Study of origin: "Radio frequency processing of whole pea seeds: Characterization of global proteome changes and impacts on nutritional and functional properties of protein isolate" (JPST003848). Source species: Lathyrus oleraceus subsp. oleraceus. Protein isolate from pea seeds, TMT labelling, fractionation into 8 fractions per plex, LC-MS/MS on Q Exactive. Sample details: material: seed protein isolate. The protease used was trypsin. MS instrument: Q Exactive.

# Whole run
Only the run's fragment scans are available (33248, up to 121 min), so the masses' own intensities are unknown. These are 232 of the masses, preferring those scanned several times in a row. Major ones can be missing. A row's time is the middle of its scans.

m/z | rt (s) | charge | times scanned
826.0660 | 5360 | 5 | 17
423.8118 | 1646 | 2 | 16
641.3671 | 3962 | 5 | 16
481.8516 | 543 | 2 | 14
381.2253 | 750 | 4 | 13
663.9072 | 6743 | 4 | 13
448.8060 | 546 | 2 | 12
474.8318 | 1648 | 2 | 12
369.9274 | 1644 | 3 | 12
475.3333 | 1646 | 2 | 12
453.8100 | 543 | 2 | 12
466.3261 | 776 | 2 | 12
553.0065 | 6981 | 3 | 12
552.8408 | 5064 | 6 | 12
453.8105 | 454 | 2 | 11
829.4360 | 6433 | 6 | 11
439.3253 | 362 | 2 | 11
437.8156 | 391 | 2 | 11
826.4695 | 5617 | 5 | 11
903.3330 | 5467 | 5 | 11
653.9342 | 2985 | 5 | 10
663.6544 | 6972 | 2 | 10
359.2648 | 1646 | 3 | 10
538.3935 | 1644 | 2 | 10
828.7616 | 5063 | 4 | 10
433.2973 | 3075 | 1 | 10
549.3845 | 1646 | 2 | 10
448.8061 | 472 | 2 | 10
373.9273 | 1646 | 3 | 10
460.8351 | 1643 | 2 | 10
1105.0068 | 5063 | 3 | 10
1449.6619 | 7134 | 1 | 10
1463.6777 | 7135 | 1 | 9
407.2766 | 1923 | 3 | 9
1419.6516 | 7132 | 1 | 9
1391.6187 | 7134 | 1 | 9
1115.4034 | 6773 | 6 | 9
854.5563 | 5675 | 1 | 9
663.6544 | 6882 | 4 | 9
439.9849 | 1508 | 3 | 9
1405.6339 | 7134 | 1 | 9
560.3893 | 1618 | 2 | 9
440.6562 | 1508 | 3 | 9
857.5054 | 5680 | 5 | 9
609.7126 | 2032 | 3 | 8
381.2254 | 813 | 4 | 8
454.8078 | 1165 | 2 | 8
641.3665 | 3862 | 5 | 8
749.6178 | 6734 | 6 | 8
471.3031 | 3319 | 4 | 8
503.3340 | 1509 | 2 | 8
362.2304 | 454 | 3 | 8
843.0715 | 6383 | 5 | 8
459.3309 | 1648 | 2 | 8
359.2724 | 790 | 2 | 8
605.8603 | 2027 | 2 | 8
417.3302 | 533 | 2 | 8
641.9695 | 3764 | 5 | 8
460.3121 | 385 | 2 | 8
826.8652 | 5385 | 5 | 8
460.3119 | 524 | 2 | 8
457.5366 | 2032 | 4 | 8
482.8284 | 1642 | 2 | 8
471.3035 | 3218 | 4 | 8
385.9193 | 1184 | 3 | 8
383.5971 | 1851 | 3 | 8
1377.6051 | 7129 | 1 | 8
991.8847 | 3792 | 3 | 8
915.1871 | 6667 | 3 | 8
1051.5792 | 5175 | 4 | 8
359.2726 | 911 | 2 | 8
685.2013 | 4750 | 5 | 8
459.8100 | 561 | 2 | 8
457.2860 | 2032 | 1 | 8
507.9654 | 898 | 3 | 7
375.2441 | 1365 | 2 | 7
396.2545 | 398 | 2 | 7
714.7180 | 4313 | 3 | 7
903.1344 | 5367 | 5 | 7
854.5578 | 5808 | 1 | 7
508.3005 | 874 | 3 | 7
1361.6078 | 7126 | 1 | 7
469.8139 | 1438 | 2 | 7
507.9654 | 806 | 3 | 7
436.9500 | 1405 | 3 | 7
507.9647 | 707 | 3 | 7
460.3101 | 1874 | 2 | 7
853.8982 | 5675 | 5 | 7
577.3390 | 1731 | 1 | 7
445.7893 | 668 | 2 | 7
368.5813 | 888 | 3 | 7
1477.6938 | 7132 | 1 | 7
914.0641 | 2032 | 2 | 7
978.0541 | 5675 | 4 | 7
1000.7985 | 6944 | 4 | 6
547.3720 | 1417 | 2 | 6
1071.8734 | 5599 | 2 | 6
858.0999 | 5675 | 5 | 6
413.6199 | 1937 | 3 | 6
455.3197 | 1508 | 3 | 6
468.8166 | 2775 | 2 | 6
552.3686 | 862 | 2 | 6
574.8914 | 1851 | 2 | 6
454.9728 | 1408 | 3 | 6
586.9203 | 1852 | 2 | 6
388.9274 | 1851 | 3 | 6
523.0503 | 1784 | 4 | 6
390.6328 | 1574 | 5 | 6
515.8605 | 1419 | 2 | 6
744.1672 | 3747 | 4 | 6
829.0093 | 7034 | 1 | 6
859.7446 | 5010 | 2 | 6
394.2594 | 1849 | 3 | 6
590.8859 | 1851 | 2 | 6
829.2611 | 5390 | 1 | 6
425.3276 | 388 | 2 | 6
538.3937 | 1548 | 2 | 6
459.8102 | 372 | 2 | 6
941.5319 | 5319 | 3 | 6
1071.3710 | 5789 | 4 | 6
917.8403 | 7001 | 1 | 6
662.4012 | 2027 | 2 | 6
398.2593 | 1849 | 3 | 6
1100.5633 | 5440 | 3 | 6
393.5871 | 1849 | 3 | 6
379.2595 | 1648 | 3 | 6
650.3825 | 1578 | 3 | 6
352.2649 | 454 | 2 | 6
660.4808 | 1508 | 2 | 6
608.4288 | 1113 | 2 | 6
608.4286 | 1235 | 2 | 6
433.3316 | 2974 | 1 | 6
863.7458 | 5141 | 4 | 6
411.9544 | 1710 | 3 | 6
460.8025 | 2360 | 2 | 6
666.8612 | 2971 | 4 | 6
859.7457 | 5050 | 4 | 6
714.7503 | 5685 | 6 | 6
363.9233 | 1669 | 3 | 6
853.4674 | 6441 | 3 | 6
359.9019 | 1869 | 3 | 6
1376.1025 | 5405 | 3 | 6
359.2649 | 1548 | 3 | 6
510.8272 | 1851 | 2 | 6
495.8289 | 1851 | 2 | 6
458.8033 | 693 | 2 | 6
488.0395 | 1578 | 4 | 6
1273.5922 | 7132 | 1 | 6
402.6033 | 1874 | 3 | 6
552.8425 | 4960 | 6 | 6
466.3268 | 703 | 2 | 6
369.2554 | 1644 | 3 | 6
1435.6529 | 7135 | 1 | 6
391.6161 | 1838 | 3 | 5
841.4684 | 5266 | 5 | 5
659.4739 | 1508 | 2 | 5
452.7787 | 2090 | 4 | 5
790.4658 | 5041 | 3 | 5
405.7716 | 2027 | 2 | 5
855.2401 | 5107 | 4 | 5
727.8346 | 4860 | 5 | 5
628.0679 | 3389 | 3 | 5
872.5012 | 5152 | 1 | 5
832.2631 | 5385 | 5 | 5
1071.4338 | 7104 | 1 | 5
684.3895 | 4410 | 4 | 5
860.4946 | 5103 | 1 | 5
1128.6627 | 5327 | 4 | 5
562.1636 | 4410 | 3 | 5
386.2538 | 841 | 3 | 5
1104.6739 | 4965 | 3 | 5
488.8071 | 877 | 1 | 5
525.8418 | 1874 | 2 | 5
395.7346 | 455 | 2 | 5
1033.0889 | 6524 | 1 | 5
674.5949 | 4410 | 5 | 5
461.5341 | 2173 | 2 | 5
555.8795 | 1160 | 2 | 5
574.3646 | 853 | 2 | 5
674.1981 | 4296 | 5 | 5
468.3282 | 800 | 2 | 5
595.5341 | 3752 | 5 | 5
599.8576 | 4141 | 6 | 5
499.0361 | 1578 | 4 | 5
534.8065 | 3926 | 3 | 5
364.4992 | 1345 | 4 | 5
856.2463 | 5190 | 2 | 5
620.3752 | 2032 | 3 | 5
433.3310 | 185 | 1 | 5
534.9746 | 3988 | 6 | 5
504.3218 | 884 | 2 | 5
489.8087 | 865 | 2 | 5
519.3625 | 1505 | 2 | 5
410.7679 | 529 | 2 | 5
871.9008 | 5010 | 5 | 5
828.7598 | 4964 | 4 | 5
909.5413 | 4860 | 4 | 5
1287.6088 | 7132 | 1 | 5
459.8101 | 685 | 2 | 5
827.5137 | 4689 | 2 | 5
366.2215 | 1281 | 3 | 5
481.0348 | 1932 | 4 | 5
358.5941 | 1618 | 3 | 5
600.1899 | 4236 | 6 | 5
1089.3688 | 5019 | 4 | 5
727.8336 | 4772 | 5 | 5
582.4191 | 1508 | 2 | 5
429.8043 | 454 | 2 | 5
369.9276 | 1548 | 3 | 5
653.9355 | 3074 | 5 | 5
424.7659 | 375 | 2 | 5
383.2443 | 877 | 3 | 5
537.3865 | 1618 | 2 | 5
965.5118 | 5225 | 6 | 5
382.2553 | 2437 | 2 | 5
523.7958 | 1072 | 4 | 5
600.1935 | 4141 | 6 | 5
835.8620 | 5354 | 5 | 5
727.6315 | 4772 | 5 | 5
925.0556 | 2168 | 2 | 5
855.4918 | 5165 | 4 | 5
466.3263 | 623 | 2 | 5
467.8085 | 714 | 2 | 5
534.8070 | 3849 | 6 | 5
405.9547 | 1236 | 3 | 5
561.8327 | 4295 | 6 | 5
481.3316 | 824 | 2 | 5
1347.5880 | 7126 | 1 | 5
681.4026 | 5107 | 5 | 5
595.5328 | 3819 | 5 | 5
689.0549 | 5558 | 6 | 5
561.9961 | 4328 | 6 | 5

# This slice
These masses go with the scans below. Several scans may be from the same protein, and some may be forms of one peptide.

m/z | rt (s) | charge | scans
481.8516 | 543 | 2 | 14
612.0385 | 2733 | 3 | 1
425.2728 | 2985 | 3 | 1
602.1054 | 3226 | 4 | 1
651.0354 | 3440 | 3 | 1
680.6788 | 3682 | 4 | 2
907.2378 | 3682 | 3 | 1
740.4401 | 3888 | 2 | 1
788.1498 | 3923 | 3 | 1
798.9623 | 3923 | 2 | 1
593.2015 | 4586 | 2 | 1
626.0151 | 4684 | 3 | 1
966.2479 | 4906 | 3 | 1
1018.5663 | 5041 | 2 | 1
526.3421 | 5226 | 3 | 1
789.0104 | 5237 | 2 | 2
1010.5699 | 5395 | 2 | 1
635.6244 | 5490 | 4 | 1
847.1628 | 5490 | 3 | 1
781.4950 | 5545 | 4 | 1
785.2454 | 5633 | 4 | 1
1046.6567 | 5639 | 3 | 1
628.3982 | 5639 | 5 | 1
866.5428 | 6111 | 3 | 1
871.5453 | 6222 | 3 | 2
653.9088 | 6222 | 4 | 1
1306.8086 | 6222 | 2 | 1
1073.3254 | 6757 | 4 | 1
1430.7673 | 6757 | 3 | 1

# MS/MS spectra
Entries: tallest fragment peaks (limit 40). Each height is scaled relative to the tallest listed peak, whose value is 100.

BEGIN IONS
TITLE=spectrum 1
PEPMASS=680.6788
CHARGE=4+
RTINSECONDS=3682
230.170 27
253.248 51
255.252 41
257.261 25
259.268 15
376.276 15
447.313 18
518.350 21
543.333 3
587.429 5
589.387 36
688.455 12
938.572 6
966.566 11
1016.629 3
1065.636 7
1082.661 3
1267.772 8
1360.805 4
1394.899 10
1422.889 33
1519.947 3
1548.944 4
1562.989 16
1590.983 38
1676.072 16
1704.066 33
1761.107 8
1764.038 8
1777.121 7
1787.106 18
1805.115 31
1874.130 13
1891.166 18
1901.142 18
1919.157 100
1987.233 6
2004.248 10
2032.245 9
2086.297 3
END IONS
Annotation: [(376.28, "y_1"), (447.31, "y_2"), (518.35, "y_3"), (589.39, "y_4"), (688.46, "y_5"), (1016.63, "y_8"), (587.43, "b_1"), (966.57, "b_4"), (1065.64, "b_5"), (1422.89, "b_6"), (1519.95, "b_7"), (1590.98, "b_8"), (1704.07, "b_9"), (1805.12, "b_10"), (1919.16, "b_11"), (2032.25, "b_12"), (1787.11, "b_10-H2O"), (1901.14, "b_11-H2O"), (938.57, "a_4"), (1394.90, "a_6"), (1562.99, "a_8"), (1676.07, "a_9"), (1777.12, "a_10"), (1891.17, "a_11"), (2004.25, "a_12"), (230.17, "tag ion")]
First choice: [+229.1629]-K[+229.1629]YSEVK[+229.1629]PALTNLVAAAK[+229.1629] (almost certain)

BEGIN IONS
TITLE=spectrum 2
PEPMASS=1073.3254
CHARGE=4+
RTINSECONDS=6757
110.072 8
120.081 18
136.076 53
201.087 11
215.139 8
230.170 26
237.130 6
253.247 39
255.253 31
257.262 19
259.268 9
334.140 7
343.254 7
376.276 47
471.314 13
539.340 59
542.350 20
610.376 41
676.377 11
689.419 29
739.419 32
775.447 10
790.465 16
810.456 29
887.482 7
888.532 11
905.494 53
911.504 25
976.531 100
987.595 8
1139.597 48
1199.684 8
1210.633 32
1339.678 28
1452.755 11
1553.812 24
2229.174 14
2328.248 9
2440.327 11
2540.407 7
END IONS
Annotation: [(376.28, "y_1"), (539.34, "y_2"), (610.38, "y_3"), (739.42, "y_4"), (810.46, "y_5"), (911.50, "y_6"), (343.25, "b_1"), (471.31, "b_2"), (542.35, "b_3"), (689.42, "b_4"), (790.47, "b_5"), (905.49, "b_6"), (976.53, "b_7"), (1139.60, "b_8"), (1210.63, "b_9"), (1339.68, "b_10"), (1452.76, "b_11"), (1553.81, "b_12"), (2229.17, "b_19"), (2328.25, "b_20"), (2540.41, "b_22"), (887.48, "b_6-H2O"), (201.09, "internal-AE"), (215.14, "internal-LT"), (334.14, "internal-FAD"), (110.07, "imm H"), (120.08, "imm F"), (136.08, "imm Y"), (230.17, "tag ion")]
First choice: [+229.1629]-LQAFTDAYAELTPALSGLHVLVETYFADLTAEAYK[+229.1629] (almost certain)

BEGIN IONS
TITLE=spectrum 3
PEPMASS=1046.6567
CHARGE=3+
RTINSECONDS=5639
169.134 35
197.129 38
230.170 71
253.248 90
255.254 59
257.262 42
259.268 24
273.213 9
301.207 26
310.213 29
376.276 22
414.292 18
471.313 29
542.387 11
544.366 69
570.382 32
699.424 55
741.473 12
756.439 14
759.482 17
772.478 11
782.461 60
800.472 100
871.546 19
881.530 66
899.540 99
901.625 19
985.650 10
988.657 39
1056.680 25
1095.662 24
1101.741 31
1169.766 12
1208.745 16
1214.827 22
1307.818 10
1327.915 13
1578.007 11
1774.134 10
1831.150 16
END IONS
Annotation: [(376.28, "y_1"), (544.37, "y_3"), (901.63, "y_4"), (988.66, "y_5"), (1101.74, "y_6"), (1214.83, "y_7"), (1327.92, "y_8"), (1578.01, "y_10"), (1774.13, "y_12"), (1831.15, "y_13"), (301.21, "b_1"), (414.29, "b_2"), (471.31, "b_3"), (570.38, "b_4"), (699.42, "b_5"), (800.47, "b_6"), (899.54, "b_7"), (1095.66, "b_9"), (1208.75, "b_10"), (1307.82, "b_11"), (782.46, "b_6-H2O"), (881.53, "b_7-H2O"), (273.21, "a_1"), (542.39, "a_4"), (772.48, "a_6"), (871.55, "a_7"), (169.13, "internal-VP-CO"), (197.13, "internal-VP"), (310.21, "internal-PVL"), (230.17, "tag ion")]
First choice: [+229.1629]-ALGVETVPVLVGPVSYLLLSK[+229.1629]PAK[+229.1629] (almost certain)

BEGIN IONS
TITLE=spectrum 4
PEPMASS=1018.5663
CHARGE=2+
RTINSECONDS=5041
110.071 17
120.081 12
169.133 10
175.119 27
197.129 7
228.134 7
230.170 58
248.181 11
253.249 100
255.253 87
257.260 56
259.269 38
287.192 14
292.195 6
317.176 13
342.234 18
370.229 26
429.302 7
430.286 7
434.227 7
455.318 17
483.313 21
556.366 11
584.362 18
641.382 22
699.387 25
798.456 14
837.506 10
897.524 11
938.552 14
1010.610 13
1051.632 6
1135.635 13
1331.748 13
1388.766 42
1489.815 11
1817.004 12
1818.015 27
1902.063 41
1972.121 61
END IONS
Annotation: [(175.12, "y_1"), (1135.64, "y_9"), (1331.75, "y_11"), (1388.77, "y_12"), (1489.82, "y_13"), (287.19, "b_1"), (434.23, "b_2"), (370.23, "b_2-CH4SO"), (483.31, "b_3-CH4SO"), (584.36, "b_4-CH4SO"), (641.38, "b_5-CH4SO"), (837.51, "b_7-CH4SO"), (938.55, "b_8-CH4SO"), (1051.63, "b_9-CH4SO"), (120.08, "imm F"), (230.17, "tag ion")]
First choice: [+229.1629]-GM[+15.9949]LTGPVTILNWSFVR (highly likely)

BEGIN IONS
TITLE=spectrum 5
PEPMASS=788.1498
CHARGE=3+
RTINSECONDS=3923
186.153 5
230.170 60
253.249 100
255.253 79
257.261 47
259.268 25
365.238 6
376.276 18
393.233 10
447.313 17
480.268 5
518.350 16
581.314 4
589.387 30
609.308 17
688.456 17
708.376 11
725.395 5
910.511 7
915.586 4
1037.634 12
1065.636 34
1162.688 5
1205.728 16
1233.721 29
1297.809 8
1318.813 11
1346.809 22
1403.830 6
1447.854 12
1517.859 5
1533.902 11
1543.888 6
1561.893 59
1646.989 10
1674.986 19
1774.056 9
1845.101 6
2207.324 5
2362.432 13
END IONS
Relative to scan 1, this peptide measures about 357.26 Da lighter. Shared peaks include that scan's y_1, y_2, y_3, y_4 and y_5. Moved by the same mass: scan 1's b_4 to 609.31 (b_3 here), b_5 to 708.38 (b_4 here), b_6 to 1065.64 (b_5 here), b_7 to 1162.69 (b_6 here), b_8 to 1233.72 (b_7 here).
Annotation: [(376.28, "y_1"), (447.31, "y_2"), (518.35, "y_3"), (589.39, "y_4"), (688.46, "y_5"), (915.59, "y_7"), (1297.81, "y_11"), (393.23, "b_1"), (480.27, "b_2"), (609.31, "b_3"), (708.38, "b_4"), (1065.64, "b_5"), (1162.69, "b_6"), (1233.72, "b_7"), (1346.81, "b_8"), (1447.85, "b_9"), (1561.89, "b_10"), (1674.99, "b_11"), (1774.06, "b_12"), (1845.10, "b_13"), (1543.89, "b_10-H2O"), (365.24, "a_1"), (581.31, "a_3"), (1037.63, "a_5"), (1205.73, "a_7"), (1318.81, "a_8"), (1533.90, "a_10"), (1646.99, "a_11"), (2362.43, "prec"), (230.17, "tag ion")]
First choice: [+229.1629]-YSEVK[+229.1629]PALTNLVAAAK[+229.1629] (almost certain)

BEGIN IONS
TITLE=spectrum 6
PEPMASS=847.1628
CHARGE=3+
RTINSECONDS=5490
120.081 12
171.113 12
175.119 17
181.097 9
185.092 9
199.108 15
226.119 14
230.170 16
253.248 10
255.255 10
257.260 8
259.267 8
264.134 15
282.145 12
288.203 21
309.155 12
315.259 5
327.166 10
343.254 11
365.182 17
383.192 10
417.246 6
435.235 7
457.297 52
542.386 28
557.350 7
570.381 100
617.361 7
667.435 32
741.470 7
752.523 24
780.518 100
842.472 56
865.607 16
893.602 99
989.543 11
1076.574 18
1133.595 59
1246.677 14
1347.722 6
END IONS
Annotation: [(175.12, "y_1"), (288.20, "y_2"), (417.25, "y_3"), (617.36, "y_5"), (842.47, "y_7"), (989.54, "y_8"), (1076.57, "y_9"), (1133.60, "y_10"), (1246.68, "y_11"), (1347.72, "y_12"), (343.25, "b_1"), (457.30, "b_2"), (570.38, "b_3"), (667.44, "b_4"), (780.52, "b_5"), (893.60, "b_6"), (315.26, "a_1"), (542.39, "a_3"), (752.52, "a_5"), (865.61, "a_6"), (171.11, "internal-IG"), (181.10, "internal-PT-H2O"), (199.11, "internal-PT"), (226.12, "internal-PQ"), (309.16, "internal-PQT-H2O"), (327.17, "internal-PQT"), (120.08, "imm F"), (230.17, "tag ion")]
First choice: [+229.1629]-LNLPILPTTTIGSFPQTVELR (almost certain)

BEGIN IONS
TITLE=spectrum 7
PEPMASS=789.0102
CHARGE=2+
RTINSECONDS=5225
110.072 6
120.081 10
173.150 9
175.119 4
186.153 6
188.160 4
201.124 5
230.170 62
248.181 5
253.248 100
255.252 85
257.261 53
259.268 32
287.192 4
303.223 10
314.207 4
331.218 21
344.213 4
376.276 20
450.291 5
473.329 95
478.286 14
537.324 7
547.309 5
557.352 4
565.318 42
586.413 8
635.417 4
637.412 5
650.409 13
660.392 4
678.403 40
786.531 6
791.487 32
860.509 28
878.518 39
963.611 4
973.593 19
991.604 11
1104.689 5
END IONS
Annotation: [(376.28, "y_1"), (473.33, "y_2"), (586.41, "y_3"), (786.53, "y_5"), (331.22, "b_1"), (478.29, "b_2"), (565.32, "b_3"), (678.40, "b_4"), (791.49, "b_5"), (878.52, "b_6"), (991.60, "b_7"), (1104.69, "b_8"), (547.31, "b_3-H2O"), (660.39, "b_4-H2O"), (860.51, "b_6-H2O"), (973.59, "b_7-H2O"), (303.22, "a_1"), (450.29, "a_2"), (537.32, "a_3"), (650.41, "a_4"), (963.61, "a_7"), (201.12, "internal-SL"), (314.21, "internal-SLL"), (120.08, "imm F"), (230.17, "tag ion")]
First choice: [+229.1629]-TFSLLSLLPK[+229.1629] (almost certain)

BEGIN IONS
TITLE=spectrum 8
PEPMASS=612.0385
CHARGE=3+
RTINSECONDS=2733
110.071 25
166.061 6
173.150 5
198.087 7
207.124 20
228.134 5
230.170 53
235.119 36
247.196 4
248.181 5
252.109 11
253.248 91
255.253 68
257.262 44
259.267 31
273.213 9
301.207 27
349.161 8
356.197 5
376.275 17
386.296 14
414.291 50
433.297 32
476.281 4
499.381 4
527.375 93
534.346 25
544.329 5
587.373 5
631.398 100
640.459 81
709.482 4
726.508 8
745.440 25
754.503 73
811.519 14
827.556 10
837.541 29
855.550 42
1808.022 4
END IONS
Annotation: [(376.28, "y_1"), (433.30, "y_2"), (534.35, "y_3"), (631.40, "y_4"), (745.44, "y_5"), (301.21, "b_1"), (414.29, "b_2"), (527.38, "b_3"), (640.46, "b_4"), (754.50, "b_5"), (855.55, "b_6"), (837.54, "b_6-H2O"), (273.21, "a_1"), (386.30, "a_2"), (499.38, "a_3"), (726.51, "a_5"), (827.56, "a_6"), (207.12, "internal-PH-CO"), (228.13, "internal-LN"), (235.12, "internal-PH"), (252.11, "internal-HN"), (349.16, "internal-PHN"), (110.07, "imm H"), (230.17, "tag ion")]
First choice: [+229.1629]-AILLNTPHNPTGK[+229.1629] (almost certain)

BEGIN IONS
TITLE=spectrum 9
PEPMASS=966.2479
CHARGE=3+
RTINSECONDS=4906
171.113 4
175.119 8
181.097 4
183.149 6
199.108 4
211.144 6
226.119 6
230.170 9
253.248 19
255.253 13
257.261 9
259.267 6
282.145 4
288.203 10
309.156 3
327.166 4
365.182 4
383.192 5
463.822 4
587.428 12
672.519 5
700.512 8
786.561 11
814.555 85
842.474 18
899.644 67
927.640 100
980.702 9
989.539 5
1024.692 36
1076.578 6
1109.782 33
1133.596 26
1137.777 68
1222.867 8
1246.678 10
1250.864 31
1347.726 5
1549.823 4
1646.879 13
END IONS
Relative to scan 6, this peptide measures about 357.26 Da heavier. Recurring here: that scan's y_1, y_2, y_7, y_8, y_9, y_10, y_11 and y_12. Moved by the same mass: that scan's b_1 to 700.51 (b_2 here), b_2 to 814.56 (b_3 here), b_3 to 927.64 (b_4 here), b_4 to 1024.69 (b_5 here), b_5 to 1137.78 (b_6 here).
Annotation: [(175.12, "y_1"), (288.20, "y_2"), (842.47, "y_7"), (989.54, "y_8"), (1076.58, "y_9"), (1133.60, "y_10"), (1246.68, "y_11"), (1347.73, "y_12"), (1549.82, "y_14"), (1646.88, "y_15"), (587.43, "b_1"), (700.51, "b_2"), (814.56, "b_3"), (927.64, "b_4"), (1024.69, "b_5"), (1137.78, "b_6"), (1250.86, "b_7"), (672.52, "a_2"), (786.56, "a_3"), (899.64, "a_4"), (1109.78, "a_6"), (1222.87, "a_7"), (171.11, "internal-IG"), (181.10, "internal-PT-H2O"), (183.15, "internal-LP-CO"), (199.11, "internal-PT"), (211.14, "internal-LP"), (226.12, "internal-PQ"), (309.16, "internal-PQT-H2O"), (327.17, "internal-PQT"), (230.17, "tag ion")]
First choice: [+229.1629]-K[+229.1629]LNLPILPTTTIGSFPQTVELR (almost certain)

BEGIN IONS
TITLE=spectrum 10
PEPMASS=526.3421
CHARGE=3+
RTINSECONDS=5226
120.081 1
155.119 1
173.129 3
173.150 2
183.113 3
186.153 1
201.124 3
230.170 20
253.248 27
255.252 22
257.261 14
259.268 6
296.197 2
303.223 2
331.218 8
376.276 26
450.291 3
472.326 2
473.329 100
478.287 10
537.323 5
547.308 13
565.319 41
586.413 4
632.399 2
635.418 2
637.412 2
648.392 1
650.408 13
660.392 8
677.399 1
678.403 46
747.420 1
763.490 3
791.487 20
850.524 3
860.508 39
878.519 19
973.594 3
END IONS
Same neutral mass as scan 7, at another charge and at about the same time. The peaks in common include that scan's b_2, b_3, b_4, b_5, b_6, y_1, y_2 and y_3.
Annotation: [(376.28, "y_1"), (473.33, "y_2"), (586.41, "y_3"), (331.22, "b_1"), (478.29, "b_2"), (565.32, "b_3"), (678.40, "b_4"), (791.49, "b_5"), (878.52, "b_6"), (547.31, "b_3-H2O"), (660.39, "b_4-H2O"), (860.51, "b_6-H2O"), (973.59, "b_7-H2O"), (303.22, "a_1"), (450.29, "a_2"), (537.32, "a_3"), (650.41, "a_4"), (763.49, "a_5"), (850.52, "a_6"), (173.13, "internal-SL-CO"), (183.11, "internal-SL-H2O"), (201.12, "internal-SL"), (120.08, "imm F"), (230.17, "tag ion")]
First choice: [+229.1629]-TFSLLSLLPK[+229.1629] (almost certain)

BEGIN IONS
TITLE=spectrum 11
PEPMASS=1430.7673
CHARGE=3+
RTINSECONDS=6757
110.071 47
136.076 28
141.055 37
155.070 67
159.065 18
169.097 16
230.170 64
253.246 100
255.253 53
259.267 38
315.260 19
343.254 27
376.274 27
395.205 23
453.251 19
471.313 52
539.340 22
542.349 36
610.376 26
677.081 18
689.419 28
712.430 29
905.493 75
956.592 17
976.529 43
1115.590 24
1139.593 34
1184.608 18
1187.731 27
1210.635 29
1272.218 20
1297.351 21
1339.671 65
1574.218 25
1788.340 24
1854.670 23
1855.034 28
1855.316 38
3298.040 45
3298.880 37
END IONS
The same neutral mass as scan 2, at another charge and at about the same time. The peaks in common include that scan's b_6, b_7, b_8, b_9, b_10, y_1, y_2 and y_3.
Annotation: [(376.27, "y_1"), (539.34, "y_2"), (610.38, "y_3"), (343.25, "b_1"), (471.31, "b_2"), (542.35, "b_3"), (689.42, "b_4"), (905.49, "b_6"), (976.53, "b_7"), (1139.59, "b_8"), (1210.64, "b_9"), (1339.67, "b_10"), (315.26, "a_1"), (169.10, "internal-PA"), (395.21, "internal-SGLH"), (110.07, "imm H"), (136.08, "imm Y"), (230.17, "tag ion")]
First choice: [+229.1629]-LQAFTDAYAELTPALSGLHVLVETYFADLTAEAYK[+229.1629] (highly likely)

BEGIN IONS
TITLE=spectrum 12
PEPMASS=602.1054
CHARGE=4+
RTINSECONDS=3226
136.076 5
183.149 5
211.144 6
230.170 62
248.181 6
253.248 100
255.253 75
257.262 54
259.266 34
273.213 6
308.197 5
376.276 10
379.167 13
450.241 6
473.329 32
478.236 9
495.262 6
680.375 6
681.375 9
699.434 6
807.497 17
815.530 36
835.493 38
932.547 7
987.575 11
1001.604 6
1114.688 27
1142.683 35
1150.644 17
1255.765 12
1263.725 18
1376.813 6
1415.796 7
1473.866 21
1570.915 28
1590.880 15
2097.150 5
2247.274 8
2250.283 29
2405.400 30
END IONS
Annotation: [(376.28, "y_1"), (473.33, "y_2"), (815.53, "y_5"), (987.58, "y_7"), (1150.64, "y_8"), (1263.73, "y_9"), (1376.81, "y_10"), (1473.87, "y_11"), (1570.92, "y_12"), (379.17, "b_1"), (478.24, "b_2"), (835.49, "b_3"), (932.55, "b_4"), (1142.68, "b_6"), (1255.77, "b_7"), (1590.88, "b_10"), (699.43, "y_4-NH3"), (450.24, "a_2"), (807.50, "a_3"), (1114.69, "a_6"), (2405.40, "prec"), (183.15, "internal-PI-CO"), (211.14, "internal-PI"), (308.20, "internal-PPI"), (136.08, "imm Y"), (230.17, "tag ion")]
First choice: [+229.1629]-C[+45.9877]VK[+229.1629]PPIIYGDVSRPK[+229.1629] (highly likely)

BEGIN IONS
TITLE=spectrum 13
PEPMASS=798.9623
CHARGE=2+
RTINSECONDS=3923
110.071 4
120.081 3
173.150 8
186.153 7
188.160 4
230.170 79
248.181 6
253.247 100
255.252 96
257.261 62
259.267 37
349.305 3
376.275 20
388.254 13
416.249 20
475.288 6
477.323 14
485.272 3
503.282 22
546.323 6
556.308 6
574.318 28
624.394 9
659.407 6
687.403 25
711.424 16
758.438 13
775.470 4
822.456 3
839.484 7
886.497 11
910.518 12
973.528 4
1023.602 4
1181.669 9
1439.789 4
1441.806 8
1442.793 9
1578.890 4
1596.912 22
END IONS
Annotation: [(376.28, "y_1"), (477.32, "y_2"), (624.39, "y_3"), (711.42, "y_4"), (839.48, "y_5"), (910.52, "y_6"), (1023.60, "y_7"), (1181.67, "y_9"), (416.25, "b_1"), (503.28, "b_2"), (574.32, "b_3"), (687.40, "b_4"), (758.44, "b_5"), (886.50, "b_6"), (973.53, "b_7"), (822.46, "y_5-NH3"), (485.27, "b_2-H2O"), (556.31, "b_3-H2O"), (388.25, "a_1"), (475.29, "a_2"), (546.32, "a_3"), (659.41, "a_4"), (1596.91, "prec"), (120.08, "imm F"), (230.17, "tag ion")]
First choice: [+229.1629]-WSALAQSFTK[+229.1629] (almost certain)

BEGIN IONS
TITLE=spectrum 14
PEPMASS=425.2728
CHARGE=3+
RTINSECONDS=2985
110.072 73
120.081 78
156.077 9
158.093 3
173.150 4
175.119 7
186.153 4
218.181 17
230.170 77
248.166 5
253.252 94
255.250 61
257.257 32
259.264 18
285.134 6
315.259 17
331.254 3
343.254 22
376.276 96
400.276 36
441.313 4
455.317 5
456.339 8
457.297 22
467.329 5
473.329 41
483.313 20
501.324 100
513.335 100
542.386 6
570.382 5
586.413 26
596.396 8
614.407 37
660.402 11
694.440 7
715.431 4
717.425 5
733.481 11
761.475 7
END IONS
Annotation: [(376.28, "y_1"), (513.34, "y_2"), (660.40, "y_3"), (343.25, "b_1"), (400.28, "b_2"), (501.32, "b_3"), (614.41, "b_4"), (761.48, "b_5"), (483.31, "b_3-H2O"), (596.40, "b_4-H2O"), (315.26, "a_1"), (473.33, "a_3"), (586.41, "a_4"), (733.48, "a_5"), (285.13, "internal-FH"), (110.07, "imm H"), (120.08, "imm F"), (230.17, "tag ion")]
First choice: [+229.1629]-IGTLFHK[+229.1629] (about even); [+229.1629]-LGTIFHK[+229.1629] (about even)
Mass alone cannot separate the I and L versions.

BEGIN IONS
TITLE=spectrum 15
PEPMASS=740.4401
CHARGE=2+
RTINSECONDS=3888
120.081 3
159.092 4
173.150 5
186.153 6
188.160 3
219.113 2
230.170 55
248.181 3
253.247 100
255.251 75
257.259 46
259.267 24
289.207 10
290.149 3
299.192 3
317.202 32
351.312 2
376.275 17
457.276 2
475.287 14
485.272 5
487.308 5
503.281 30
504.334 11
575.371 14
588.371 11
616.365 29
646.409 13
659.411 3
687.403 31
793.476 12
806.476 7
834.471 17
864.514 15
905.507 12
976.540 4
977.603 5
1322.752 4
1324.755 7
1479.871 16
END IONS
Annotation: [(376.28, "y_1"), (504.33, "y_2"), (575.37, "y_3"), (646.41, "y_4"), (793.48, "y_5"), (864.51, "y_6"), (977.60, "y_7"), (317.20, "b_1"), (503.28, "b_2"), (616.37, "b_3"), (687.40, "b_4"), (834.47, "b_5"), (905.51, "b_6"), (976.54, "b_7"), (487.31, "y_2-NH3"), (485.27, "b_2-H2O"), (289.21, "a_1"), (475.29, "a_2"), (588.37, "a_3"), (659.41, "a_4"), (806.48, "a_5"), (1479.87, "prec"), (219.11, "internal-AF"), (290.15, "internal-AFA"), (120.08, "imm F"), (159.09, "imm W"), (230.17, "tag ion")]
First choice: [+229.1629]-SWLAFAAQK[+229.1629] (almost certain)

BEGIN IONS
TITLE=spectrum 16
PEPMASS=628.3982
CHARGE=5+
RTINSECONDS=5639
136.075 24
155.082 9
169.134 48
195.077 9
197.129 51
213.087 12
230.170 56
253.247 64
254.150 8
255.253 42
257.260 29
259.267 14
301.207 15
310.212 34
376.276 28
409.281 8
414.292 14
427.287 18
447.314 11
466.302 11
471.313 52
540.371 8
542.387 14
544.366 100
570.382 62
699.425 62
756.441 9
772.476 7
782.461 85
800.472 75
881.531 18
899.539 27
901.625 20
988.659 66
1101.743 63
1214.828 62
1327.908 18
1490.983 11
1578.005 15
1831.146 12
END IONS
Same neutral mass as scan 3, in a different charge state and at about the same time. Shared peaks include scan 3's y_3, y_4, y_5, y_6, y_7, y_8, y_10 and y_13.
Annotation: [(376.28, "y_1"), (447.31, "y_2"), (544.37, "y_3"), (901.63, "y_4"), (988.66, "y_5"), (1101.74, "y_6"), (1214.83, "y_7"), (1327.91, "y_8"), (1490.98, "y_9"), (1578.01, "y_10"), (1831.15, "y_13"), (301.21, "b_1"), (414.29, "b_2"), (471.31, "b_3"), (570.38, "b_4"), (699.43, "b_5"), (800.47, "b_6"), (899.54, "b_7"), (782.46, "b_6-H2O"), (881.53, "b_7-H2O"), (542.39, "a_4"), (772.48, "a_6"), (155.08, "internal-GP"), (169.13, "internal-VP-CO"), (197.13, "internal-VP"), (254.15, "internal-VGP"), (310.21, "internal-PVL"), (409.28, "internal-VPVL"), (466.30, "internal-PVLVG"), (136.08, "imm Y"), (230.17, "tag ion")]
First choice: [+229.1629]-ALGVETVPVLVGPVSYLLLSK[+229.1629]PAK[+229.1629] (almost certain)

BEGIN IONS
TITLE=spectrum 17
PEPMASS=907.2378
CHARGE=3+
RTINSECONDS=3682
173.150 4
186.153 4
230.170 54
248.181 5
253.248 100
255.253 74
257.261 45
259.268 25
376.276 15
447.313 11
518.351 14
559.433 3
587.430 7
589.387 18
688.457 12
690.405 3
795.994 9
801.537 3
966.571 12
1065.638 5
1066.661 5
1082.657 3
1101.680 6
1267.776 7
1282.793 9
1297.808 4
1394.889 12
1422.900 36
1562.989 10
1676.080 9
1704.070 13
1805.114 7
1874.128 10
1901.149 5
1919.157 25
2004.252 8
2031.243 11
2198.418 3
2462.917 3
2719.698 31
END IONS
Same neutral mass as scan 1, in a different charge state and at about the same time. Shared peaks include scan 1's b_9, b_10, b_11, y_1, y_2, y_3, y_4 and y_5.
Annotation: [(376.28, "y_1"), (447.31, "y_2"), (518.35, "y_3"), (589.39, "y_4"), (688.46, "y_5"), (801.54, "y_6"), (1297.81, "y_11"), (587.43, "b_1"), (966.57, "b_4"), (1065.64, "b_5"), (1422.90, "b_6"), (795.99, "b_8++"), (1704.07, "b_9"), (1805.11, "b_10"), (1919.16, "b_11"), (1101.68, "b_14++"), (1901.15, "b_11-H2O"), (559.43, "a_1"), (1676.08, "a_9"), (2719.70, "prec"), (230.17, "tag ion")]
First choice: [+229.1629]-K[+229.1629]YSEVK[+229.1629]PALTNLVAAAK[+229.1629] (almost certain)

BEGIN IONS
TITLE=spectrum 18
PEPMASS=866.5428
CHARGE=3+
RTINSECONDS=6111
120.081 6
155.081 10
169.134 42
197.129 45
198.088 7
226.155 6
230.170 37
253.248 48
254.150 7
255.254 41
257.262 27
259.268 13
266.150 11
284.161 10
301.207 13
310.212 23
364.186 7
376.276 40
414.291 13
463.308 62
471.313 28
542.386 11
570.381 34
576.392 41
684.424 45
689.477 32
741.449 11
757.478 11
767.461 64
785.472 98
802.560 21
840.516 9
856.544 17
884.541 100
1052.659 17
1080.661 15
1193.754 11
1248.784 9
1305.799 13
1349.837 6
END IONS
Annotation: [(376.28, "y_1"), (463.31, "y_2"), (576.39, "y_3"), (689.48, "y_4"), (802.56, "y_5"), (1052.66, "y_7"), (1248.78, "y_9"), (1305.80, "y_10"), (301.21, "b_1"), (414.29, "b_2"), (471.31, "b_3"), (570.38, "b_4"), (684.42, "b_5"), (785.47, "b_6"), (884.54, "b_7"), (1080.66, "b_9"), (1193.75, "b_10"), (1349.84, "b_12"), (767.46, "b_6-H2O"), (542.39, "a_4"), (757.48, "a_6"), (856.54, "a_7"), (155.08, "internal-GP"), (169.13, "internal-VP-CO"), (197.13, "internal-VP"), (254.15, "internal-VGP"), (266.15, "internal-PVS-H2O"), (284.16, "internal-PVS"), (310.21, "internal-PVL"), (364.19, "internal-SYL"), (230.17, "tag ion")]
First choice: [+229.1629]-ALGVNTVPVLVGPVSYLLLSK[+229.1629] (almost certain)

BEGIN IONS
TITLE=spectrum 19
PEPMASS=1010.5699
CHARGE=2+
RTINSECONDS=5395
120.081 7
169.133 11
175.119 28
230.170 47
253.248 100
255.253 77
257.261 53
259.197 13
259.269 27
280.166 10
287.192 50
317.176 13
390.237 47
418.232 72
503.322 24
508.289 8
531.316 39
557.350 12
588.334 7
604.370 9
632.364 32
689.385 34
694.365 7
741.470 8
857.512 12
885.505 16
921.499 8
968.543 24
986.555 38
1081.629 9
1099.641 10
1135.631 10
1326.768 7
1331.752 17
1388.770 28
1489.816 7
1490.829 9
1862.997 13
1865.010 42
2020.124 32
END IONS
Relative to scan 4, the neutral mass is about 15.99 Da lighter. Shared peaks include scan 4's b_1, y_1, y_9, y_11, y_12 and y_13. Shifted by that mass: that scan's b_2 to 418.23.
Annotation: [(175.12, "y_1"), (508.29, "y_4"), (694.37, "y_5"), (921.50, "y_7"), (1135.63, "y_9"), (1331.75, "y_11"), (1388.77, "y_12"), (1489.82, "y_13"), (287.19, "b_1"), (418.23, "b_2"), (531.32, "b_3"), (632.36, "b_4"), (689.39, "b_5"), (885.51, "b_7"), (986.56, "b_8"), (1099.64, "b_9"), (1326.77, "b_11"), (968.54, "b_8-H2O"), (1081.63, "b_9-H2O"), (259.20, "a_1"), (390.24, "a_2"), (503.32, "a_3"), (604.37, "a_4"), (857.51, "a_7"), (2020.12, "prec"), (120.08, "imm F"), (230.17, "tag ion"), (1490.83, "y_13 M+1")]
First choice: [+229.1629]-GMLTGPVTILNWSFVR (almost certain)

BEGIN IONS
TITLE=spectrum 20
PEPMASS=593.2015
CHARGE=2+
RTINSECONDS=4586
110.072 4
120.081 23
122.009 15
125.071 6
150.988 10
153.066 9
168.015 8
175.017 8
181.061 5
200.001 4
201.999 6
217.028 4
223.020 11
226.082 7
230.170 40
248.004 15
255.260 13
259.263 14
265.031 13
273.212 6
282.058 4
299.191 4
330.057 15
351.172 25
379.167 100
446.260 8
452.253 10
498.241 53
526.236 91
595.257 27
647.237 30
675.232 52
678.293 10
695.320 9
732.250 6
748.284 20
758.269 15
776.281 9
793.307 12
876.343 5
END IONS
Annotation: [(168.02, "y_1"), (282.06, "y_2"), (379.17, "b_1"), (526.24, "b_2"), (675.23, "b_3"), (776.28, "b_4"), (265.03, "y_2-NH3"), (758.27, "b_4-H2O"), (351.17, "a_1"), (498.24, "a_2"), (647.24, "a_3"), (748.28, "a_4"), (120.08, "imm F"), (230.17, "tag ion")]
First choice: [+229.1629]-C[+45.9877]FC[+45.9877]TQNC[+45.9877] (highly likely)

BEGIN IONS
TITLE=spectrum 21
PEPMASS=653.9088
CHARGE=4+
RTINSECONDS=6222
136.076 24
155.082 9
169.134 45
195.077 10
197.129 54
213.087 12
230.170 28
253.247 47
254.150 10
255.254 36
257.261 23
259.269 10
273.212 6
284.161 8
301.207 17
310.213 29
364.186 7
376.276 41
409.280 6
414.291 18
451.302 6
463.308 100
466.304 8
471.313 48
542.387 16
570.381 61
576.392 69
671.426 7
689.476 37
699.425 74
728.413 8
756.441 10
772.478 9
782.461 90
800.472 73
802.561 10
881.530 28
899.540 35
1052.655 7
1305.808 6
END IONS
Against scan 3, this peptide measures about 525.34 Da lighter. Shared peaks include that scan's b_1, b_2, b_3, b_4, b_5, b_6, b_7 and y_1. Shifted by that mass: scan 3's y_5 to 463.31 (y_2 here), y_6 to 576.39 (y_3 here), y_7 to 689.48 (y_4 here), y_8 to 802.56 (y_5 here), y_10 to 1052.66 (y_7 here).
Annotation: [(376.28, "y_1"), (463.31, "y_2"), (576.39, "y_3"), (689.48, "y_4"), (802.56, "y_5"), (1052.66, "y_7"), (1305.81, "y_10"), (301.21, "b_1"), (414.29, "b_2"), (471.31, "b_3"), (570.38, "b_4"), (699.43, "b_5"), (800.47, "b_6"), (899.54, "b_7"), (782.46, "b_6-H2O"), (881.53, "b_7-H2O"), (273.21, "a_1"), (542.39, "a_4"), (671.43, "a_5"), (772.48, "a_6"), (155.08, "internal-GP"), (169.13, "internal-VP-CO"), (197.13, "internal-VP"), (254.15, "internal-VGP"), (284.16, "internal-PVS"), (310.21, "internal-PVL"), (364.19, "internal-SYL"), (409.28, "internal-VPVL"), (466.30, "internal-PVLVG"), (136.08, "imm Y"), (230.17, "tag ion")]
First choice: [+229.1629]-ALGVETVPVLVGPVSYLLLSK[+229.1629] (almost certain)

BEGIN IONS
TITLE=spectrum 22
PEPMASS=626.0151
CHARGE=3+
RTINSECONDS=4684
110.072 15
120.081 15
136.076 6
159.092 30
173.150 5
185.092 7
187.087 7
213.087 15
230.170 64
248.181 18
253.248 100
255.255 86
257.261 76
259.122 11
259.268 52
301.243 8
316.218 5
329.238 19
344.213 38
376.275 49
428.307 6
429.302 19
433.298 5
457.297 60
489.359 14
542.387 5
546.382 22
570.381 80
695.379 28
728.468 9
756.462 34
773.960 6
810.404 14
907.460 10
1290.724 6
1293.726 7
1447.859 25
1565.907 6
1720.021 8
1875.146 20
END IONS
Annotation: [(376.28, "y_1"), (489.36, "y_2"), (546.38, "y_3"), (695.38, "y_4"), (810.40, "y_5"), (907.46, "y_6"), (344.21, "b_1"), (457.30, "b_2"), (570.38, "b_3"), (756.46, "b_4"), (316.22, "a_1"), (429.30, "a_2"), (542.39, "a_3"), (728.47, "a_4"), (185.09, "internal-PD-CO"), (213.09, "internal-PD"), (159.09, "imm W"), (230.17, "tag ion")]
First choice: [+229.1629]-NILWVNPDC[+45.9877]GLK[+229.1629] (highly likely)

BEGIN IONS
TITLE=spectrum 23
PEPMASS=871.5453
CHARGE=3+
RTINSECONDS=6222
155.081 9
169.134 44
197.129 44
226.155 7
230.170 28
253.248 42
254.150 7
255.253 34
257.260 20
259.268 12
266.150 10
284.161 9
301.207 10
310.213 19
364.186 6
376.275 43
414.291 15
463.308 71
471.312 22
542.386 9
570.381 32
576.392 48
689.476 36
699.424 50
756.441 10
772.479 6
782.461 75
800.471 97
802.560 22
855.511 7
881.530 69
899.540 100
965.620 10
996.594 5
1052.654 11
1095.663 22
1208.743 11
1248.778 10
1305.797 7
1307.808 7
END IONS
The same neutral mass as scan 21, at another charge and at about the same time. The peaks in common include scan 21's b_7, y_1, y_2, y_3, y_4, y_5, y_7 and y_10.
Annotation: [(376.28, "y_1"), (463.31, "y_2"), (576.39, "y_3"), (689.48, "y_4"), (802.56, "y_5"), (965.62, "y_6"), (1052.65, "y_7"), (1248.78, "y_9"), (1305.80, "y_10"), (301.21, "b_1"), (414.29, "b_2"), (471.31, "b_3"), (570.38, "b_4"), (699.42, "b_5"), (800.47, "b_6"), (899.54, "b_7"), (996.59, "b_8"), (1095.66, "b_9"), (1208.74, "b_10"), (1307.81, "b_11"), (782.46, "b_6-H2O"), (881.53, "b_7-H2O"), (542.39, "a_4"), (772.48, "a_6"), (155.08, "internal-GP"), (169.13, "internal-VP-CO"), (197.13, "internal-VP"), (254.15, "internal-VGP"), (266.15, "internal-PVS-H2O"), (284.16, "internal-PVS"), (310.21, "internal-PVL"), (364.19, "internal-SYL"), (230.17, "tag ion")]
First choice: [+229.1629]-ALGVETVPVLVGPVSYLLLSK[+229.1629] (almost certain)

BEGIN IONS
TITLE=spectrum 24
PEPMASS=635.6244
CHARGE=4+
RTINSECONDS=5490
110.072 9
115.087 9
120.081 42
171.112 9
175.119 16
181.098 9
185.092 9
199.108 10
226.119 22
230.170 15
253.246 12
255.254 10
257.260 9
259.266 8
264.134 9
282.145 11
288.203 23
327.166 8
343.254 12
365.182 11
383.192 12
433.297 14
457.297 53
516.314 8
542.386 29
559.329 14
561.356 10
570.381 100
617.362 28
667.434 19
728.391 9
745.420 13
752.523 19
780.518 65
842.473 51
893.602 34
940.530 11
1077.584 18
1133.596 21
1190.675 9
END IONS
Same neutral mass as scan 6, at another charge and at about the same time. Recurring here: scan 6's b_4, b_5, b_6, y_1, y_2, y_5, y_7 and y_10.
Annotation: [(175.12, "y_1"), (288.20, "y_2"), (516.31, "y_4"), (617.36, "y_5"), (745.42, "y_6"), (842.47, "y_7"), (1133.60, "y_10"), (343.25, "b_1"), (457.30, "b_2"), (570.38, "b_3"), (667.43, "b_4"), (780.52, "b_5"), (893.60, "b_6"), (728.39, "y_6-NH3"), (542.39, "a_3"), (752.52, "a_5"), (171.11, "internal-IG"), (181.10, "internal-PT-H2O"), (199.11, "internal-PT"), (226.12, "internal-PQ"), (327.17, "internal-PQT"), (120.08, "imm F"), (230.17, "tag ion")]
First choice: [+229.1629]-LNLPILPTTTIGSFPQTVELR (almost certain)
Probable co-eluting peptide: [+229.1629]-TIDPNGLHLPSFSPSPQLIFIIQGK[+229.1629] (5+), giving y_2 433.30, b_3 559.33, y_3 561.36, b_7 940.53, b_8 1077.58, b_9 1190.68

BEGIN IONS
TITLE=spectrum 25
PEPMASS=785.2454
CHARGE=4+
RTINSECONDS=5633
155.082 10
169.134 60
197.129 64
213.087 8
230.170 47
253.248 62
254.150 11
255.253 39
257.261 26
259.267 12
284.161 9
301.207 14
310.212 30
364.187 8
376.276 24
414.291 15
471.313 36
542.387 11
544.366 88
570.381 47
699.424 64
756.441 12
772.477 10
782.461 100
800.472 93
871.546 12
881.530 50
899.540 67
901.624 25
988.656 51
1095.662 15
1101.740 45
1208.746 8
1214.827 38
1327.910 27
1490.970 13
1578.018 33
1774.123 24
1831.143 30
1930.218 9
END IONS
Same neutral mass as scan 16, in a different charge state and at about the same time. Recurring here: scan 16's y_3, y_4, y_5, y_6, y_7, y_8, y_9 and y_13.
Annotation: [(376.28, "y_1"), (544.37, "y_3"), (901.62, "y_4"), (988.66, "y_5"), (1101.74, "y_6"), (1214.83, "y_7"), (1327.91, "y_8"), (1490.97, "y_9"), (1774.12, "y_12"), (1831.14, "y_13"), (1930.22, "y_14"), (301.21, "b_1"), (414.29, "b_2"), (471.31, "b_3"), (570.38, "b_4"), (699.42, "b_5"), (800.47, "b_6"), (899.54, "b_7"), (1095.66, "b_9"), (1208.75, "b_10"), (782.46, "b_6-H2O"), (881.53, "b_7-H2O"), (542.39, "a_4"), (772.48, "a_6"), (871.55, "a_7"), (155.08, "internal-GP"), (169.13, "internal-VP-CO"), (197.13, "internal-VP"), (254.15, "internal-VGP"), (284.16, "internal-PVS"), (310.21, "internal-PVL"), (364.19, "internal-SYL"), (230.17, "tag ion")]
First choice: [+229.1629]-ALGVETVPVLVGPVSYLLLSK[+229.1629]PAK[+229.1629] (almost certain)

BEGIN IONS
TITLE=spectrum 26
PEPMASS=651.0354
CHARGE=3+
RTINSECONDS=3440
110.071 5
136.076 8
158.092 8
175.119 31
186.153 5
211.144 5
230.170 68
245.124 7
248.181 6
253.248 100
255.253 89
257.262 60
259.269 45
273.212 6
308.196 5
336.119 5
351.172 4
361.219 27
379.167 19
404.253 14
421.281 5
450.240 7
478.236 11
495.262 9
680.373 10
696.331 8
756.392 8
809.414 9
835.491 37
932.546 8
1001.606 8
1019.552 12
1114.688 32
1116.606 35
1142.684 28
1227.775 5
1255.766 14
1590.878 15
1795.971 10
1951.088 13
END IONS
Compared with scan 12, this peptide measures about 454.31 Da lighter. The peaks in common include scan 12's b_1, b_2, b_3, b_4, b_6, b_7 and b_10. Shifted by that mass: scan 12's y_5 to 361.22 (y_3 here), y_8 to 696.33 (y_6 here), y_9 to 809.41 (y_7 here), y_11 to 1019.55 (y_9 here), y_12 to 1116.61 (y_10 here).
Annotation: [(175.12, "y_1"), (361.22, "y_3"), (696.33, "y_6"), (809.41, "y_7"), (1019.55, "y_9"), (1116.61, "y_10"), (379.17, "b_1"), (478.24, "b_2"), (835.49, "b_3"), (932.55, "b_4"), (1142.68, "b_6"), (1255.77, "b_7"), (1590.88, "b_10"), (158.09, "y_1-NH3"), (245.12, "y_2-NH3"), (351.17, "a_1"), (450.24, "a_2"), (1114.69, "a_6"), (1227.78, "a_7"), (1951.09, "prec"), (308.20, "internal-PPI"), (336.12, "internal-YGD"), (421.28, "internal-PPII"), (136.08, "imm Y"), (230.17, "tag ion")]
First choice: [+229.1629]-C[+45.9877]VK[+229.1629]PPIIYGDVSR (highly likely)

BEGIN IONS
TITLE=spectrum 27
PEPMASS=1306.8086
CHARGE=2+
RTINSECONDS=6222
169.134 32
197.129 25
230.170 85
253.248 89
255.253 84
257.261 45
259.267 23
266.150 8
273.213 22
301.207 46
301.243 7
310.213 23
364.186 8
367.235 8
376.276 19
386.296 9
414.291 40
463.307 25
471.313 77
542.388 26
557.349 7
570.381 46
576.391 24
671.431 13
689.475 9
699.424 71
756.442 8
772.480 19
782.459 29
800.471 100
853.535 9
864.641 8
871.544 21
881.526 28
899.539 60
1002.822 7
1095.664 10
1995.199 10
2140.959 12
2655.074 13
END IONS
The same neutral mass as scan 21, in a different charge state and at about the same time. The peaks in common include scan 21's b_4, b_5, b_6, b_7, y_1, y_2, y_3 and y_4.
Annotation: [(376.28, "y_1"), (463.31, "y_2"), (576.39, "y_3"), (689.48, "y_4"), (301.21, "b_1"), (414.29, "b_2"), (471.31, "b_3"), (570.38, "b_4"), (699.42, "b_5"), (800.47, "b_6"), (899.54, "b_7"), (1095.66, "b_9"), (782.46, "b_6-H2O"), (881.53, "b_7-H2O"), (273.21, "a_1"), (386.30, "a_2"), (542.39, "a_4"), (671.43, "a_5"), (772.48, "a_6"), (871.54, "a_7"), (169.13, "internal-VP-CO"), (197.13, "internal-VP"), (310.21, "internal-PVL"), (364.19, "internal-SYL"), (367.24, "internal-LVGP"), (230.17, "tag ion")]
First choice: [+229.1629]-ALGVETVPVLVGPVSYLLLSK[+229.1629] (almost certain)

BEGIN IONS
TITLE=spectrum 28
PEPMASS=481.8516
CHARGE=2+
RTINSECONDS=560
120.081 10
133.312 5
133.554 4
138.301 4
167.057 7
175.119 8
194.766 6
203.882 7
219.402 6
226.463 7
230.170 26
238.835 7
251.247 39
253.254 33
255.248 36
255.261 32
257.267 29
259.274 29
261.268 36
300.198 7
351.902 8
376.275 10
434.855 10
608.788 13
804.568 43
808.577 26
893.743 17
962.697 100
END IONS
Annotation: none made
First choice: unknown

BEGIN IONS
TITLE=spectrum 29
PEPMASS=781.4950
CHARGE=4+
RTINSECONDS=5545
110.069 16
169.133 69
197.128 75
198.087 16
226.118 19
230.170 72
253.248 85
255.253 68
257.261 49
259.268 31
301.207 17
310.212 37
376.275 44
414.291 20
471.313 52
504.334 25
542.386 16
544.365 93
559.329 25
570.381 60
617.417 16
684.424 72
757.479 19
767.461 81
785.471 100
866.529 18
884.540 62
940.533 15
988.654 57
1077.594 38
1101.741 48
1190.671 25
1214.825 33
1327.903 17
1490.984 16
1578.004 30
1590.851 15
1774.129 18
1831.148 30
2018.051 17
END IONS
Compared with scan 18, this peptide measures about 525.34 Da heavier. Shared peaks include scan 18's b_1, b_2, b_3, b_4, b_5, b_6, b_7 and y_1. Shifted by that mass: scan 18's y_2 to 988.65 (y_5 here), y_3 to 1101.74 (y_6 here), y_4 to 1214.83 (y_7 here), y_5 to 1327.90 (y_8 here), y_7 to 1578.00 (y_10 here).
Annotation: [(376.28, "y_1"), (544.37, "y_3"), (988.65, "y_5"), (1101.74, "y_6"), (1214.83, "y_7"), (1327.90, "y_8"), (1578.00, "y_10"), (1774.13, "y_12"), (1831.15, "y_13"), (301.21, "b_1"), (414.29, "b_2"), (471.31, "b_3"), (570.38, "b_4"), (684.42, "b_5"), (785.47, "b_6"), (884.54, "b_7"), (767.46, "b_6-H2O"), (866.53, "b_7-H2O"), (542.39, "a_4"), (757.48, "a_6"), (169.13, "internal-VP-CO"), (197.13, "internal-VP"), (310.21, "internal-PVL"), (230.17, "tag ion")]
First choice: [+229.1629]-ALGVNTVPVLVGPVSYLLLSK[+229.1629]PAK[+229.1629] (almost certain)

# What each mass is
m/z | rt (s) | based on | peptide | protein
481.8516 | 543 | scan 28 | unknown | -
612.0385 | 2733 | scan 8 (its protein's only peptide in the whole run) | [+229.1629]-AILLNTPHNPTGK[+229.1629] | Aminotransferase class I/classII large domain-containing protein (A0A9D4WRM8) (rests on one peptide)
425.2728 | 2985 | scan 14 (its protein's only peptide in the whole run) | [+229.1629]-IGTLFHK[+229.1629] (I or L uncertain) | Delta-1-pyrroline-5-carboxylate synthase (A0A9D4WVI4) (rests on one peptide)
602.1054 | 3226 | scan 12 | [+229.1629]-C[+45.9877]VK[+229.1629]PPIIYGDVSRPK[+229.1629] | 5-methyltetrahydropteroyltriglutamate--homocysteine S-methyltransferase (A0A068LJH6)
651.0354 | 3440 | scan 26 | [+229.1629]-C[+45.9877]VK[+229.1629]PPIIYGDVSR | 5-methyltetrahydropteroyltriglutamate--homocysteine S-methyltransferase (A0A068LJH6)
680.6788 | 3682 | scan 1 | [+229.1629]-K[+229.1629]YSEVK[+229.1629]PALTNLVAAAK[+229.1629] | 5-methyltetrahydropteroyltriglutamate--homocysteine S-methyltransferase (A0A068LJH6)
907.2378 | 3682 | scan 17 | [+229.1629]-K[+229.1629]YSEVK[+229.1629]PALTNLVAAAK[+229.1629] | 5-methyltetrahydropteroyltriglutamate--homocysteine S-methyltransferase (A0A068LJH6)
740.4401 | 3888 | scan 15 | [+229.1629]-SWLAFAAQK[+229.1629] | 5-methyltetrahydropteroyltriglutamate--homocysteine S-methyltransferase (A0A068LJH6)
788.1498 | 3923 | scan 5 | [+229.1629]-YSEVK[+229.1629]PALTNLVAAAK[+229.1629] | 5-methyltetrahydropteroyltriglutamate--homocysteine S-methyltransferase (A0A068LJH6)
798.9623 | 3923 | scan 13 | [+229.1629]-WSALAQSFTK[+229.1629] | 5-methyltetrahydropteroyltriglutamate--homocysteine S-methyltransferase (A0A068LJH6)
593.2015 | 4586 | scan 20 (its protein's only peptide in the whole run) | [+229.1629]-C[+45.9877]FC[+45.9877]TQNC[+45.9877] | PI39 (or a close relative) (rests on one peptide)
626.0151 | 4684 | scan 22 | [+229.1629]-NILWVNPDC[+45.9877]GLK[+229.1629] | 5-methyltetrahydropteroyltriglutamate--homocysteine S-methyltransferase (A0A068LJH6)
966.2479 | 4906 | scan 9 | [+229.1629]-K[+229.1629]LNLPILPTTTIGSFPQTVELR | 5-methyltetrahydropteroyltriglutamate--homocysteine S-methyltransferase (A0A068LJH6)
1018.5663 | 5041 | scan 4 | [+229.1629]-GM[+15.9949]LTGPVTILNWSFVR | 5-methyltetrahydropteroyltriglutamate--homocysteine S-methyltransferase (A0A068LJH6)
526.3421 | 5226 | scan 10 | [+229.1629]-TFSLLSLLPK[+229.1629] | 5-methyltetrahydropteroyltriglutamate--homocysteine S-methyltransferase (A0A068LJH6)
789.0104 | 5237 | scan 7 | [+229.1629]-TFSLLSLLPK[+229.1629] | 5-methyltetrahydropteroyltriglutamate--homocysteine S-methyltransferase (A0A068LJH6)
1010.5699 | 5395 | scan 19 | [+229.1629]-GMLTGPVTILNWSFVR | 5-methyltetrahydropteroyltriglutamate--homocysteine S-methyltransferase (A0A068LJH6)
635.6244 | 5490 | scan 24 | [+229.1629]-LNLPILPTTTIGSFPQTVELR | 5-methyltetrahydropteroyltriglutamate--homocysteine S-methyltransferase (A0A068LJH6)
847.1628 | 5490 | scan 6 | [+229.1629]-LNLPILPTTTIGSFPQTVELR | 5-methyltetrahydropteroyltriglutamate--homocysteine S-methyltransferase (A0A068LJH6)
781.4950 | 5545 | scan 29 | [+229.1629]-ALGVNTVPVLVGPVSYLLLSK[+229.1629]PAK[+229.1629] | a variant or close relative of 5-methyltetrahydropteroyltriglutamate--homocysteine S-methyltransferase (A0A068LJH6)
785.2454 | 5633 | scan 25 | [+229.1629]-ALGVETVPVLVGPVSYLLLSK[+229.1629]PAK[+229.1629] | 5-methyltetrahydropteroyltriglutamate--homocysteine S-methyltransferase (A0A068LJH6)
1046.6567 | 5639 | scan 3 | [+229.1629]-ALGVETVPVLVGPVSYLLLSK[+229.1629]PAK[+229.1629] | 5-methyltetrahydropteroyltriglutamate--homocysteine S-methyltransferase (A0A068LJH6)
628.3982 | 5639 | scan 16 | [+229.1629]-ALGVETVPVLVGPVSYLLLSK[+229.1629]PAK[+229.1629] | 5-methyltetrahydropteroyltriglutamate--homocysteine S-methyltransferase (A0A068LJH6)
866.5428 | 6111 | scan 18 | [+229.1629]-ALGVNTVPVLVGPVSYLLLSK[+229.1629] | a variant or close relative of 5-methyltetrahydropteroyltriglutamate--homocysteine S-methyltransferase (A0A068LJH6)
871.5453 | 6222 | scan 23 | [+229.1629]-ALGVETVPVLVGPVSYLLLSK[+229.1629] | 5-methyltetrahydropteroyltriglutamate--homocysteine S-methyltransferase (A0A068LJH6)
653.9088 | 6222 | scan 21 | [+229.1629]-ALGVETVPVLVGPVSYLLLSK[+229.1629] | 5-methyltetrahydropteroyltriglutamate--homocysteine S-methyltransferase (A0A068LJH6)
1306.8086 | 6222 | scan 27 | [+229.1629]-ALGVETVPVLVGPVSYLLLSK[+229.1629] | 5-methyltetrahydropteroyltriglutamate--homocysteine S-methyltransferase (A0A068LJH6)
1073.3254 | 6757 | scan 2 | [+229.1629]-LQAFTDAYAELTPALSGLHVLVETYFADLTAEAYK[+229.1629] | a variant or close relative of 5-methyltetrahydropteroyltriglutamate--homocysteine S-methyltransferase (A0A068LJH6)
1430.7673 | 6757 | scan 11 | [+229.1629]-LQAFTDAYAELTPALSGLHVLVETYFADLTAEAYK[+229.1629] | a variant or close relative of 5-methyltetrahydropteroyltriglutamate--homocysteine S-methyltransferase (A0A068LJH6)

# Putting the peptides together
- Scans 1, 2, 3, 4, 5, 6, 7, 9, 10, 11, 12, 13, 15, 16, 17, 18, 19, 21, 22, 23, 24, 25, 26, 27 and 29: 16 peptides of 5-methyltetrahydropteroyltriglutamate--homocysteine S-methyltransferase (KIW84_032937, A0A068LJH6) or of its close relatives.